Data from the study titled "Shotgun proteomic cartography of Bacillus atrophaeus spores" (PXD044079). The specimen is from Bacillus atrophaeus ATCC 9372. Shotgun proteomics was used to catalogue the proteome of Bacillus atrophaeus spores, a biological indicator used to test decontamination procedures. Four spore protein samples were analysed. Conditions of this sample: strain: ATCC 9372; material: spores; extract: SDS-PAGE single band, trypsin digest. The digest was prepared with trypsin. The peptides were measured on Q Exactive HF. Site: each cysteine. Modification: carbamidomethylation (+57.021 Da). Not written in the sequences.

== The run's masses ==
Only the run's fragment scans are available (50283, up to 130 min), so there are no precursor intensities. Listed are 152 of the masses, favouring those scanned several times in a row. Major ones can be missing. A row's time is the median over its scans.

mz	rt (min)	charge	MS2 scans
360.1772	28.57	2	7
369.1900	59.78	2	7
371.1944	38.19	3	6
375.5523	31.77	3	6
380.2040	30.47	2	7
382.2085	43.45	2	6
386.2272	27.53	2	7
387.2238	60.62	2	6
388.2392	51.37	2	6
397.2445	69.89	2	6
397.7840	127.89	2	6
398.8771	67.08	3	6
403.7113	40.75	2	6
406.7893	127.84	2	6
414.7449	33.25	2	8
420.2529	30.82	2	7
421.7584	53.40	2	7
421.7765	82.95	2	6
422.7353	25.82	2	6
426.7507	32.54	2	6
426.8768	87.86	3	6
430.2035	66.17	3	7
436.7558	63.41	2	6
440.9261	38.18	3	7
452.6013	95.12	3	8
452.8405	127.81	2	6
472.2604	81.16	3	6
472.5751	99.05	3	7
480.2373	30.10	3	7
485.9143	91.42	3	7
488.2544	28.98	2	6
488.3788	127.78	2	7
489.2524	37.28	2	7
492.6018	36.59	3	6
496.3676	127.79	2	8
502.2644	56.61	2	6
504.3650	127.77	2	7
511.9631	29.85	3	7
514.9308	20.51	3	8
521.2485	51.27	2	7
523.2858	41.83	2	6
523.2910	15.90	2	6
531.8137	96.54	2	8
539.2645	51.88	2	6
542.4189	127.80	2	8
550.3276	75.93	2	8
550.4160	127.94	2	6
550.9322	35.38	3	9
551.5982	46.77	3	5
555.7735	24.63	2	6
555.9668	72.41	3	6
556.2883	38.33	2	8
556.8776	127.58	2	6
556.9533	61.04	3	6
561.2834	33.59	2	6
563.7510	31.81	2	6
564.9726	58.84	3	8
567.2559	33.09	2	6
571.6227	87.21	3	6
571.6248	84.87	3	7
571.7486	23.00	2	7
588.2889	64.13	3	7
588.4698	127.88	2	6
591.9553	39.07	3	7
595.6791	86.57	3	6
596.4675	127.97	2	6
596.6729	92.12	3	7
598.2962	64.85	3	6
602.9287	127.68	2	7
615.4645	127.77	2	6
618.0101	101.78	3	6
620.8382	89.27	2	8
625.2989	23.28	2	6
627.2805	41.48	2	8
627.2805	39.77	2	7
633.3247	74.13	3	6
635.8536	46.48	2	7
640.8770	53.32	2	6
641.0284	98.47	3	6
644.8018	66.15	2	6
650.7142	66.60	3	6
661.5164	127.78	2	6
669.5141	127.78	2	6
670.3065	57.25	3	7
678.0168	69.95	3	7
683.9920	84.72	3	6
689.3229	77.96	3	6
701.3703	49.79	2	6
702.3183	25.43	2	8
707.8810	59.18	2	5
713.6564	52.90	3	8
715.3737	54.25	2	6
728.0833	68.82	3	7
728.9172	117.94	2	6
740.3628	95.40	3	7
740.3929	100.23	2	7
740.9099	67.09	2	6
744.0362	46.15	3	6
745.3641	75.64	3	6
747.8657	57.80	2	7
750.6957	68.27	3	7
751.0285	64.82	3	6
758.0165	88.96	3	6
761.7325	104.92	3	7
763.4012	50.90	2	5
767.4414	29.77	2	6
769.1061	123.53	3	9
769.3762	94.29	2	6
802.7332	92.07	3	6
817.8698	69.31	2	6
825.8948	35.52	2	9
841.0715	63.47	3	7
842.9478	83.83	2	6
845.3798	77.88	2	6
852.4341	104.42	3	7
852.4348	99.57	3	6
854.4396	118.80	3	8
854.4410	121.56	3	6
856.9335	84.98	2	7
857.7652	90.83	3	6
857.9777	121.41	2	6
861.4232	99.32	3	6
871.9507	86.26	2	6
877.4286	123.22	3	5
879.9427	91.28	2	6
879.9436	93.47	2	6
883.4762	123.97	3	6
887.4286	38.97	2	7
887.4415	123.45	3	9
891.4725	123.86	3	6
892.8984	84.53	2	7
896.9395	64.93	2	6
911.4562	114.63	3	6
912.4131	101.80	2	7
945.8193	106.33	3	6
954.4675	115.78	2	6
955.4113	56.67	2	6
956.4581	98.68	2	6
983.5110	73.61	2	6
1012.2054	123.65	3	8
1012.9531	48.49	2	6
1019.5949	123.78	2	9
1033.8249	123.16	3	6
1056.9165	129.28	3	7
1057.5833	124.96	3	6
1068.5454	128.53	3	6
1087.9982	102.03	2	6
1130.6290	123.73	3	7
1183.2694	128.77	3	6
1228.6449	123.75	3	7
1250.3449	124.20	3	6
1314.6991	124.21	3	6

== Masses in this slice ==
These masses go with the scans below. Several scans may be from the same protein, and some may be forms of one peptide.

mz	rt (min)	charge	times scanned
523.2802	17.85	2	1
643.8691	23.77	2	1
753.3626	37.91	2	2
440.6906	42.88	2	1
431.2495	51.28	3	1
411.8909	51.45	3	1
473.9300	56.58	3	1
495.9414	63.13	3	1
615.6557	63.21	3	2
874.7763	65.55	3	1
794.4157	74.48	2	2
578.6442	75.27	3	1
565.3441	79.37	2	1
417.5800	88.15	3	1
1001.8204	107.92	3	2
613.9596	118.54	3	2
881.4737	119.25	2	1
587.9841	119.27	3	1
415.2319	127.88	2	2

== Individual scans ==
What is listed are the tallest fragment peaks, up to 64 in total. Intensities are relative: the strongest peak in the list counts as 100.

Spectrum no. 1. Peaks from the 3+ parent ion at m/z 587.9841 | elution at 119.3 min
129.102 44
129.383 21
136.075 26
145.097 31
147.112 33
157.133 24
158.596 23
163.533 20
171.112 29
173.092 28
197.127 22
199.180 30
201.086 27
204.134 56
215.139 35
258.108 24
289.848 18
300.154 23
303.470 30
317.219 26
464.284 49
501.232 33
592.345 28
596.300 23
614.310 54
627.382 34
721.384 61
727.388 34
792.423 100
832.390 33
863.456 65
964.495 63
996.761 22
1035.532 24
Ion assignments: [(147.11, "y1"), (204.13, "y2"), (317.22, "y3"), (464.28, "y4"), (592.35, "y5"), (721.38, "y6"), (792.42, "y7"), (863.46, "y8"), (964.50, "y9"), (1035.53, "y10"), (171.11, "b2"), (614.31, "b7"), (727.39, "b8"), (129.10, "y1-H2O"), (596.30, "b7-H2O"), (145.10, "int AT-CO"), (173.09, "int AT"), (201.09, "int AE"), (258.11, "int EQ"), (300.15, "int IGE")]
Match: IGGSIGEIATAAEQFLGK
Confidence in the match: 99%
Protein: Flotillin-like protein (BATR1942_13320, A0ABM5M099)

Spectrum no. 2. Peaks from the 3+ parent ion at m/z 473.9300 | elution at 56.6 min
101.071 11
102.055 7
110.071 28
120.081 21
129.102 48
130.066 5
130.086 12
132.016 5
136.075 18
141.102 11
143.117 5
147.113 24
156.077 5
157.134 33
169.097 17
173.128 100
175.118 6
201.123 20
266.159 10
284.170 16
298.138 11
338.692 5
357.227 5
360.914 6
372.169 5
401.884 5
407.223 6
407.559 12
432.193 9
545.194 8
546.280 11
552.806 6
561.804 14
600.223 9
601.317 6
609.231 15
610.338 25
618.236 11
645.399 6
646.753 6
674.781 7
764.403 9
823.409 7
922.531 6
Ion assignments: [(147.11, "y1"), (284.17, "y2"), (922.53, "y7"), (561.80, "y9²⁺"), (610.34, "y10²⁺"), (407.22, "y10³⁺"), (201.12, "b2"), (129.10, "y1-H2O"), (130.09, "y1-NH3"), (266.16, "y2-H2O"), (552.81, "y9-H2O²⁺"), (601.32, "y10-H2O²⁺"), (173.13, "a2"), (141.10, "int PA-CO"), (169.10, "int PA"), (298.14, "int PAE"), (101.07, "immonium Q"), (102.06, "immonium E"), (110.07, "immonium H"), (120.08, "immonium F")]
Match: TVPAEFHQLIHK
Confidence in the match: 90%
Protein: Beta-ketoacyl-[acyl-carrier-protein] synthase III (fabH, A0ABN3Z6N6)

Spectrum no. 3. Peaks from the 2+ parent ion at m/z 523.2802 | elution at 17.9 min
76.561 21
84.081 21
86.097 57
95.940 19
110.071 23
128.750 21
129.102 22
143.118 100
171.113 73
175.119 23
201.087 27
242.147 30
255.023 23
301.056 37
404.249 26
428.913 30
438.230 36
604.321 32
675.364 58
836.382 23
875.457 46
Ion assignments: [(404.25, "y3"), (604.32, "y5"), (675.36, "y6"), (875.46, "y8"), (438.23, "y8²⁺"), (171.11, "b2"), (242.15, "b3"), (129.10, "y1-H2O"), (143.12, "a2"), (201.09, "int AE"), (84.08, "immonium K-NH3"), (86.10, "immonium L/I")]
Match: GLAEAEAKEK
Confidence in the match: 99%
Protein: Flotillin-like protein (BATR1942_13320, A0ABM5M099)

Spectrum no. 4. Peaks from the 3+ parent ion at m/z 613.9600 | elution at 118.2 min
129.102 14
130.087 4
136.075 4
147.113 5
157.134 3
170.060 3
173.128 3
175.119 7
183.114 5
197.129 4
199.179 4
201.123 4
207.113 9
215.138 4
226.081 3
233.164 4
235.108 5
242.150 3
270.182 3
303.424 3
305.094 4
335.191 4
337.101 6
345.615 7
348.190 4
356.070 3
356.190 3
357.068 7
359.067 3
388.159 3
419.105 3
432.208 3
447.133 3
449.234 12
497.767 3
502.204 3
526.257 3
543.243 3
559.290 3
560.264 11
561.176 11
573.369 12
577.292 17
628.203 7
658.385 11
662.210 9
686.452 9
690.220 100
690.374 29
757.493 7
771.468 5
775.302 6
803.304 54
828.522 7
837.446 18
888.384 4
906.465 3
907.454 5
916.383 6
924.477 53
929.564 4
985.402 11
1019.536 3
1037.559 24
Ion assignments: no assignments
Match: unknown

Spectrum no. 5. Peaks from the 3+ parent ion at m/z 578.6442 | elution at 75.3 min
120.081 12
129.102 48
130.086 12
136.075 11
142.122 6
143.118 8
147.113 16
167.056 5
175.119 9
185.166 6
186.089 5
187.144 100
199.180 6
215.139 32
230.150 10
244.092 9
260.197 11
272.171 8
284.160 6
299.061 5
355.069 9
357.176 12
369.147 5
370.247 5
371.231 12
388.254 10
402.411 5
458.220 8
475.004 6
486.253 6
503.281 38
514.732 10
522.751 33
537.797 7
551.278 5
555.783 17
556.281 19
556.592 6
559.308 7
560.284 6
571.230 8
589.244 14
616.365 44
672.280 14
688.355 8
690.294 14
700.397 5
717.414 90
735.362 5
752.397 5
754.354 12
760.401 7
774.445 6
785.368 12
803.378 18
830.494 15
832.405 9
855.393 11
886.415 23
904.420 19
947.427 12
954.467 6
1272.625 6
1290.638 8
Ion assignments: [(147.11, "y1"), (260.20, "y2"), (388.25, "y3"), (503.28, "y4"), (616.37, "y5"), (717.41, "y6"), (830.49, "y7"), (1290.64, "y11"), (760.40, "y13²⁺"), (215.14, "b2"), (559.31, "b5"), (688.36, "b6"), (803.38, "b7"), (904.42, "b8"), (129.10, "y1-H2O"), (130.09, "y1-NH3"), (370.25, "y3-H2O"), (371.23, "y3-NH3"), (486.25, "y4-NH3"), (1272.63, "y11-H2O"), (785.37, "b7-H2O"), (886.42, "b8-H2O"), (187.14, "a2"), (230.15, "int TK"), (244.09, "int DQ"), (357.18, "int LDQ"), (458.22, "int TLDQ")]
Match: TLTKDEDTLTLDQLK
Confidence in the match: 99%
Protein: Component of the GerA germination receptor (BATR1942_14445, A0ABN3ZDU7)

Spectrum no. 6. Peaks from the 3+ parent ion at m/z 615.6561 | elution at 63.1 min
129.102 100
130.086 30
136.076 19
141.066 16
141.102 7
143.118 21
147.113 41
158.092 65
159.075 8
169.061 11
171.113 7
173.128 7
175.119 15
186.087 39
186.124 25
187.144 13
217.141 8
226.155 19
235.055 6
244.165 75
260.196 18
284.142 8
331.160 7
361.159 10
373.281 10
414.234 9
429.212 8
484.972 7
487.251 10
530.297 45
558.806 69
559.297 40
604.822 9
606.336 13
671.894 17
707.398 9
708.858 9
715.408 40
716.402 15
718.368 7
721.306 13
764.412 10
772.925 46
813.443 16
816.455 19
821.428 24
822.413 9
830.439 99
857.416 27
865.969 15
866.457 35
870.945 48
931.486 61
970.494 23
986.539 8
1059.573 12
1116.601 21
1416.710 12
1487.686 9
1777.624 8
Ion assignments: [(147.11, "y1"), (244.17, "y2"), (487.25, "y4"), (716.40, "y6"), (813.44, "y7"), (671.89, "y11²⁺"), (715.41, "y12²⁺"), (772.93, "y13²⁺"), (830.44, "y14²⁺"), (865.97, "y15²⁺"), (186.09, "b2"), (129.10, "y1-H2O"), (130.09, "y1-NH3"), (226.16, "y2-H2O"), (764.41, "y13-NH3²⁺"), (821.43, "y14-H2O²⁺"), (169.06, "b2-NH3"), (158.09, "a2")]
Match: NADDSIFRLPTKNEPK
Confidence in the match: 99%
Protein: Component of the GerA germination receptor (BATR1942_14445, A0ABN3ZDU7)
Looks chimeric with: IGKDEQWLIK [z=2] - b2 171.11, y2 260.20, y3 373.28, b4 414.23, y6 816.46, b7 857.42, y7 931.49, b8 970.49, y9 1116.60

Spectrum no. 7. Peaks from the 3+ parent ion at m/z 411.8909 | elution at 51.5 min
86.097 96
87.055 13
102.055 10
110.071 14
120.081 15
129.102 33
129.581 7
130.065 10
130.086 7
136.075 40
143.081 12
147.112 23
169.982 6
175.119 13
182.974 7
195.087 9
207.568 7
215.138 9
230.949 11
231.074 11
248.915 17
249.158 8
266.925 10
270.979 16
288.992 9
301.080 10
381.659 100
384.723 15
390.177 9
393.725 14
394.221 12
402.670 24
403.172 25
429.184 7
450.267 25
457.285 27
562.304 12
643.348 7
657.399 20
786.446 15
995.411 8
Ion assignments: [(175.12, "y1"), (457.29, "y4"), (657.40, "y6"), (786.45, "y7"), (393.73, "y7²⁺"), (450.27, "y8²⁺"), (384.72, "y7-H2O²⁺"), (87.06, "a1"), (86.10, "immonium L/I"), (102.06, "immonium E"), (136.08, "immonium Y")]
Match: NGYLESLGKPR
Confidence in the match: 99%
Protein: Flotillin-like protein (BATR1942_13320, A0ABM5M099)

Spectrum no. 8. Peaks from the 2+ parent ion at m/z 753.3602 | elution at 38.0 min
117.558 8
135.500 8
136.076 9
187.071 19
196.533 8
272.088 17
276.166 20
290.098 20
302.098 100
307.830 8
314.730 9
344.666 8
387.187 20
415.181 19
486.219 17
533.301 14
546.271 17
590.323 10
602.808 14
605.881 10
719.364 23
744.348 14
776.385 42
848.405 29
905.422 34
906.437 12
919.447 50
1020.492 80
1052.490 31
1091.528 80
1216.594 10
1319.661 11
Ion assignments: [(276.17, "y2"), (533.30, "y4"), (719.36, "y6"), (848.41, "y7"), (919.45, "y8"), (1020.49, "y9"), (1091.53, "y10"), (546.27, "y10²⁺"), (602.81, "y11²⁺"), (1319.66, "y12"), (187.07, "b2"), (302.10, "b3"), (415.18, "b4"), (486.22, "b5"), (387.19, "a4"), (744.35, "prec-H2O²⁺")]
Match: DADIATAEADKETR
Confidence in the match: 99%
Protein: Flotillin-like protein (BATR1942_13320, A0ABM5M099)

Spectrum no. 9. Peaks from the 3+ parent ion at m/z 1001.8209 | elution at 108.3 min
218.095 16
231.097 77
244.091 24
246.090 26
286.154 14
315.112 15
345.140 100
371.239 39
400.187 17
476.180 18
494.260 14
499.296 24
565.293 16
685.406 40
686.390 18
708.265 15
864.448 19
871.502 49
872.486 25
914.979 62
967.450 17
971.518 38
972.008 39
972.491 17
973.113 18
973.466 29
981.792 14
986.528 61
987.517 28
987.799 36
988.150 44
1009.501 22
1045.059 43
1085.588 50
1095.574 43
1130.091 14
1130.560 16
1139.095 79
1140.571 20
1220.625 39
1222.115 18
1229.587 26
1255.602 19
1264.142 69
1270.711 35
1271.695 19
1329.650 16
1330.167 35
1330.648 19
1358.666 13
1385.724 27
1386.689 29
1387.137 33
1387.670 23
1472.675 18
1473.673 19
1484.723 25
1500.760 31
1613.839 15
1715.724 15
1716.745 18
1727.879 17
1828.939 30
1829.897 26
Ion assignments: no assignments
Match: unassigned
A peptide near this m/z would explain some peaks: TENMSYSTFITNLDNGKVDSVSVQPVR [z=3] - b2 231.10, b3 345.14, y3 371.24, b4 476.18, y4 499.30, y8 871.50, y9 986.53, y10 1085.59, y12 1270.71

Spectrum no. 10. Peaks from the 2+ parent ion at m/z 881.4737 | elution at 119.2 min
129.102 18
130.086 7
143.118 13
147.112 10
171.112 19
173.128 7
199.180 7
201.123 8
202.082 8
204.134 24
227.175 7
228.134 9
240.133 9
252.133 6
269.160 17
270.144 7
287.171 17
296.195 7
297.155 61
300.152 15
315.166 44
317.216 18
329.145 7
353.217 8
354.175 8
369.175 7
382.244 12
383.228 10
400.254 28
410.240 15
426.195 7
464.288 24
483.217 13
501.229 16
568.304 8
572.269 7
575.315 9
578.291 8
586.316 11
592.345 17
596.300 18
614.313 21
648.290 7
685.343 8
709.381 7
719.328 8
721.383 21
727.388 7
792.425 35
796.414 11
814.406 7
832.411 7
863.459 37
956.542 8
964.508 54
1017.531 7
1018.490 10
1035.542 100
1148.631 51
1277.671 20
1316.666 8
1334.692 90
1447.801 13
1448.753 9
The same neutral mass as scan 1, in a different charge state and at about the same time. Shared peaks include that scan's y3, y4, y5, y6, y7, y8, y9 and y10.
Ion assignments: [(147.11, "y1"), (204.13, "y2"), (317.22, "y3"), (464.29, "y4"), (592.35, "y5"), (721.38, "y6"), (792.43, "y7"), (863.46, "y8"), (964.51, "y9"), (1035.54, "y10"), (1148.63, "y11"), (1277.67, "y12"), (1334.69, "y13"), (796.41, "y16²⁺"), (171.11, "b2"), (228.13, "b3"), (315.17, "b4"), (614.31, "b7"), (727.39, "b8"), (129.10, "y1-H2O"), (130.09, "y1-NH3"), (575.32, "y5-NH3"), (1017.53, "y10-H2O"), (1316.67, "y13-H2O"), (297.16, "b4-H2O"), (410.24, "b5-H2O"), (596.30, "b7-H2O"), (709.38, "b8-H2O"), (143.12, "a2"), (287.17, "a4"), (586.32, "a7"), (173.13, "int SI-CO"), (201.12, "int SI"), (202.08, "int GGS"), (329.15, "int AEQ")]
Match: IGGSIGEIATAAEQFLGK
Confidence in the match: 99%
Protein: Flotillin-like protein (BATR1942_13320, A0ABM5M099)

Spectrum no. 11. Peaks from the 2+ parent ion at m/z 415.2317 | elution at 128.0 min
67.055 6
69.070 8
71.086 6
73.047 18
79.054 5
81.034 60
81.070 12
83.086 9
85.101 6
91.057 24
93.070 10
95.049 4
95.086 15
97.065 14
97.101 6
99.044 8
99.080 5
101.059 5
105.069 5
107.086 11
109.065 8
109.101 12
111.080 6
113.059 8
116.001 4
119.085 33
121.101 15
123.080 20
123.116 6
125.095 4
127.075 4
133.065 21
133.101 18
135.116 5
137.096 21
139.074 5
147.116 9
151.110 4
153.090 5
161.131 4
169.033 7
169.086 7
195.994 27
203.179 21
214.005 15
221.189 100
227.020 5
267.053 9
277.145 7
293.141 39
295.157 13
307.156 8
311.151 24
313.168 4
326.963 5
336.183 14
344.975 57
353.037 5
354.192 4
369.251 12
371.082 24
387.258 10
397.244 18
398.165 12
Ion assignments: no assignments
Match: unknown

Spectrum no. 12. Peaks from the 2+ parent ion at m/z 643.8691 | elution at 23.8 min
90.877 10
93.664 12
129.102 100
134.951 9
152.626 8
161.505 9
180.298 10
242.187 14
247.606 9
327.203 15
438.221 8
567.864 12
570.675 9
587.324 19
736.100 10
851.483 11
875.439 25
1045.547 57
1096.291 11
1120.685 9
Ion assignments: [(875.44, "y8"), (438.22, "y8²⁺"), (1045.55, "y10"), (587.32, "y11²⁺"), (242.19, "b2"), (129.10, "y1-H2O")]
Match: LKGLAEAEAKEK
Confidence in the match: 90%
Protein: Flotillin-like protein (BATR1942_13320, A0ABM5M099)

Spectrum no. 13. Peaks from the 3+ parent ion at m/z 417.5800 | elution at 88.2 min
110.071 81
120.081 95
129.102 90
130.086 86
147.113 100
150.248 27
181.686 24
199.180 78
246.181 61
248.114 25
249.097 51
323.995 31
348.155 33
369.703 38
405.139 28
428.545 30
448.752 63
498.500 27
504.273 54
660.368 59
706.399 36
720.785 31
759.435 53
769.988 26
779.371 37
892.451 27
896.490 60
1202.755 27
Ion assignments: [(147.11, "y1"), (246.18, "y2"), (660.37, "y5"), (759.44, "y6"), (896.49, "y7"), (448.75, "y7²⁺"), (892.45, "b7"), (129.10, "y1-H2O"), (130.09, "y1-NH3"), (504.27, "y8-NH3²⁺"), (199.18, "a2"), (110.07, "immonium H")]
Match: LLQHVWDIVK
Confidence in the match: 99%
Protein: 2-C-methyl-D-erythritol 2,4-cyclodiphosphate synthase (ispF, A0ABM5M3I9)

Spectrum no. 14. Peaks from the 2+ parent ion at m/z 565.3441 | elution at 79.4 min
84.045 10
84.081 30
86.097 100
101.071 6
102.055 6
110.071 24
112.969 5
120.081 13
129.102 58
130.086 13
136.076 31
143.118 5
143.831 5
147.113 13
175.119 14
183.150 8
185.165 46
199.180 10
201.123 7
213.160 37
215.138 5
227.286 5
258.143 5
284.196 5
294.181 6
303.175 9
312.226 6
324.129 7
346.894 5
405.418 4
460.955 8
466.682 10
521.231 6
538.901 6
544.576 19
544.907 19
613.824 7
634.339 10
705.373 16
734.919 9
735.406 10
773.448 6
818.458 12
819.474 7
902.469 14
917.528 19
Ion assignments: [(147.11, "y1"), (634.34, "y6"), (705.37, "y7"), (818.46, "y8"), (917.53, "y9"), (213.16, "b2"), (312.23, "b3"), (129.10, "y1-H2O"), (130.09, "y1-NH3"), (185.17, "a2"), (201.12, "int LS"), (215.14, "int TL"), (284.20, "int VIA"), (84.05, "immonium E-H2O"), (84.08, "immonium K-NH3"), (86.10, "immonium L/I"), (102.06, "immonium E")]
Match: VIVIAGETLSK
Confidence in the match: 99%
Protein: Beta-ketoacyl-[acyl-carrier-protein] synthase III (fabH, A0ABN3Z6N6)

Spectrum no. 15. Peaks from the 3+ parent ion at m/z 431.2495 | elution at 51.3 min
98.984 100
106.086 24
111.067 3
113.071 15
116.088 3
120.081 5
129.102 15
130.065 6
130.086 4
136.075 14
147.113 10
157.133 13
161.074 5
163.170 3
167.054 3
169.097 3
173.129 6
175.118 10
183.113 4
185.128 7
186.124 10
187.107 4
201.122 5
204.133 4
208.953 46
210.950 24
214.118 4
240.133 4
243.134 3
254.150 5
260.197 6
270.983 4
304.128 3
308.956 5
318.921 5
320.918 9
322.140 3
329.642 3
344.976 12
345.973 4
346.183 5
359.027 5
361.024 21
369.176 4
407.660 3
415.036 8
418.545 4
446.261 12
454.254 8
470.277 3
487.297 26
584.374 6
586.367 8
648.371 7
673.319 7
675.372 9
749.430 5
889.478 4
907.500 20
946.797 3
Ion assignments: [(175.12, "y1"), (487.30, "y4"), (586.37, "y5"), (749.43, "y6"), (907.50, "y8"), (454.25, "y8²⁺"), (201.12, "b2"), (470.28, "y4-NH3"), (183.11, "b2-H2O"), (254.15, "b3-H2O"), (173.13, "a2"), (304.13, "int GTY-H2O"), (322.14, "int GTY"), (136.08, "immonium Y")]
Match: ISAIGTYVPSKR
Confidence in the match: 99%
Protein: Beta-ketoacyl-[acyl-carrier-protein] synthase III (fabH, A0ABN3Z6N6)

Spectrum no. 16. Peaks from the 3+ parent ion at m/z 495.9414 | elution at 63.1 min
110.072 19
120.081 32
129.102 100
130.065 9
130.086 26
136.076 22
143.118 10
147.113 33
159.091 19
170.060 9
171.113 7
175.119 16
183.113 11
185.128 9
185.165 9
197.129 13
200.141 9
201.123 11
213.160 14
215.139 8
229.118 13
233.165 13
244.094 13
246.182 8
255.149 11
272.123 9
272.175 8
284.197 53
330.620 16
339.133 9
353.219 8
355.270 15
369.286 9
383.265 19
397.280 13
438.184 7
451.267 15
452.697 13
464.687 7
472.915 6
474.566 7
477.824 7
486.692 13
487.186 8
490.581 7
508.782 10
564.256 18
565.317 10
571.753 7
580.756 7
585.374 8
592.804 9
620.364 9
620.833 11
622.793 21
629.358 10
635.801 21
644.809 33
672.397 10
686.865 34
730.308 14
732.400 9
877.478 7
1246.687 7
Ion assignments: [(147.11, "y1"), (246.18, "y2"), (451.27, "y8²⁺"), (508.78, "y9²⁺"), (565.32, "y10²⁺"), (629.36, "y11²⁺"), (686.87, "y12²⁺"), (229.12, "b2"), (129.10, "y1-H2O"), (130.09, "y1-NH3"), (201.12, "a2")]
Match: LDQIDARPVMTVK
Confidence in the match: 99%
Protein: Component of the GerA germination receptor (BATR1942_14445, A0ABN3ZDU7)

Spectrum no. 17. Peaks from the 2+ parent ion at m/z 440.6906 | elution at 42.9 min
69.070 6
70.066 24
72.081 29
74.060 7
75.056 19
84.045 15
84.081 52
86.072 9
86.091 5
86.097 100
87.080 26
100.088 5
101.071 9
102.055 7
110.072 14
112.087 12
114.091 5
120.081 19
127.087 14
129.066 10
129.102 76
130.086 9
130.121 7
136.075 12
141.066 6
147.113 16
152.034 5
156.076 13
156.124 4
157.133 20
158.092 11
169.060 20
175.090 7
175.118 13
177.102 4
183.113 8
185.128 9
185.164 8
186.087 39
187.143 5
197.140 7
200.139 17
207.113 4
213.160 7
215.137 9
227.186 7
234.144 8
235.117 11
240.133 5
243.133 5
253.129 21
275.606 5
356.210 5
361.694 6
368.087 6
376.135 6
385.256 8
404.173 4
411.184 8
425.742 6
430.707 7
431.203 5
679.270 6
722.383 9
Ion assignments: no assignments
Match: unknown

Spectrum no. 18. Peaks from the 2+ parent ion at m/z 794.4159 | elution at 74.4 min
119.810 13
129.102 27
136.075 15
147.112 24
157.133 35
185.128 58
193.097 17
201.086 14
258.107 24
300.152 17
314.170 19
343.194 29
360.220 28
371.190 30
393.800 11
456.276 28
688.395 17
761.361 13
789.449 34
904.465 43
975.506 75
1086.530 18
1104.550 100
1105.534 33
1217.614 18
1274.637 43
Ion assignments: [(147.11, "y1"), (360.22, "y3"), (688.40, "y6"), (789.45, "y7"), (904.47, "y8"), (975.51, "y9"), (1104.55, "y10"), (1217.61, "y11"), (1274.64, "y12"), (185.13, "b2"), (314.17, "b3"), (371.19, "b4"), (129.10, "y1-H2O"), (343.19, "y3-NH3"), (456.28, "y4-NH3"), (1086.53, "y10-H2O"), (157.13, "a2"), (201.09, "int AE"), (258.11, "int AEG"), (300.15, "int EGL")]
Match: IAEGLEADTSQINVK
Confidence in the match: 99%
Protein: 2-C-methyl-D-erythritol 2,4-cyclodiphosphate synthase (ispF, A0ABM5M3I9)

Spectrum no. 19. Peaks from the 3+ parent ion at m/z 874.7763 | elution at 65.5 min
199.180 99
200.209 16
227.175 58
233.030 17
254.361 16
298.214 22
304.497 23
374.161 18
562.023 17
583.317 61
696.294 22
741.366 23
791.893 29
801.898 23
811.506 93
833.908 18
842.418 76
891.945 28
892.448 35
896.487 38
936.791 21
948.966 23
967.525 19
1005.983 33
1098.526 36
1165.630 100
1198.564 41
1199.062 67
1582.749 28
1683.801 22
Ion assignments: [(896.49, "y8"), (967.53, "y9"), (1165.63, "y11"), (583.32, "y11²⁺"), (741.37, "y14²⁺"), (1582.75, "y15"), (791.89, "y15²⁺"), (1683.80, "y16"), (842.42, "y16²⁺"), (891.95, "y17²⁺"), (948.97, "y18²⁺"), (1005.98, "y19²⁺"), (1098.53, "y21²⁺"), (1198.56, "y23²⁺"), (227.18, "b2"), (298.21, "b3"), (833.91, "y16-NH3²⁺"), (199.18, "a2"), (892.45, "y17²⁺+i"), (1199.06, "y23²⁺+i")]
Match: IIAEGQNNVTTSNDPTAHAEVTAIR
Confidence in the match: 99%
Protein: Guanine deaminase (BATR1942_04300, A0ABM5LVC1)

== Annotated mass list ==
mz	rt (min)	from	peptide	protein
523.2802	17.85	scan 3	GLAEAEAKEK	Flotillin-like protein (A0ABM5M099)
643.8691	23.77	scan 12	LKGLAEAEAKEK	Flotillin-like protein (A0ABM5M099)
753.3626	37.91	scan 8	DADIATAEADKETR	Flotillin-like protein (A0ABM5M099)
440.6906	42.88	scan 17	unknown	-
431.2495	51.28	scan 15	ISAIGTYVPSKR	fabH
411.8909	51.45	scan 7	NGYLESLGKPR	Flotillin-like protein (A0ABM5M099)
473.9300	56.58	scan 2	TVPAEFHQLIHK	fabH
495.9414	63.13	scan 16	LDQIDARPVMTVK	Component of the GerA germination receptor (A0ABN3ZDU7)
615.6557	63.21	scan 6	NADDSIFRLPTKNEPK	Component of the GerA germination receptor (A0ABN3ZDU7)
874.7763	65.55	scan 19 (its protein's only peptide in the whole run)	IIAEGQNNVTTSNDPTAHAEVTAIR	Guanine deaminase (A0ABM5LVC1) (rests on one peptide)
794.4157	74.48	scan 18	IAEGLEADTSQINVK	ispF
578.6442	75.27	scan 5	TLTKDEDTLTLDQLK	Component of the GerA germination receptor (A0ABN3ZDU7)
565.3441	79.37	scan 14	VIVIAGETLSK	fabH
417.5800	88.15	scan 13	LLQHVWDIVK	ispF
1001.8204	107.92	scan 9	unknown	-
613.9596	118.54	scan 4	unknown	-
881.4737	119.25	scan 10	IGGSIGEIATAAEQFLGK	Flotillin-like protein (A0ABM5M099)
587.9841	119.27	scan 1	IGGSIGEIATAAEQFLGK	Flotillin-like protein (A0ABM5M099)
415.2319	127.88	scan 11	unknown	-

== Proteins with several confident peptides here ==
- Scans 1, 3, 7, 8, 10 and 12: 5 peptides of Flotillin-like protein (BATR1942_13320, A0ABM5M099). These scans cover residues 109-126, 193-203, 210-223 and 386-397 of its 516 residues.
- Scans 2, 14 and 15: 3 peptides of Beta-ketoacyl-[acyl-carrier-protein] synthase III (fabH, A0ABN3Z6N6). These scans cover residues 6-17, 135-145 and 225-236 of its 325 residues.
- Scans 5, 6 and 16: 3 peptides of Component of the GerA germination receptor (BATR1942_14445, A0ABN3ZDU7). These scans cover residues 60-74, 77-89 and 452-467 of its 480 residues.
- Scans 13 and 18: 2 peptides of 2-C-methyl-D-erythritol 2,4-cyclodiphosphate synthase (ispF, A0ABM5M3I9). These scans cover residues 77-86 and 117-131 of its 158 residues.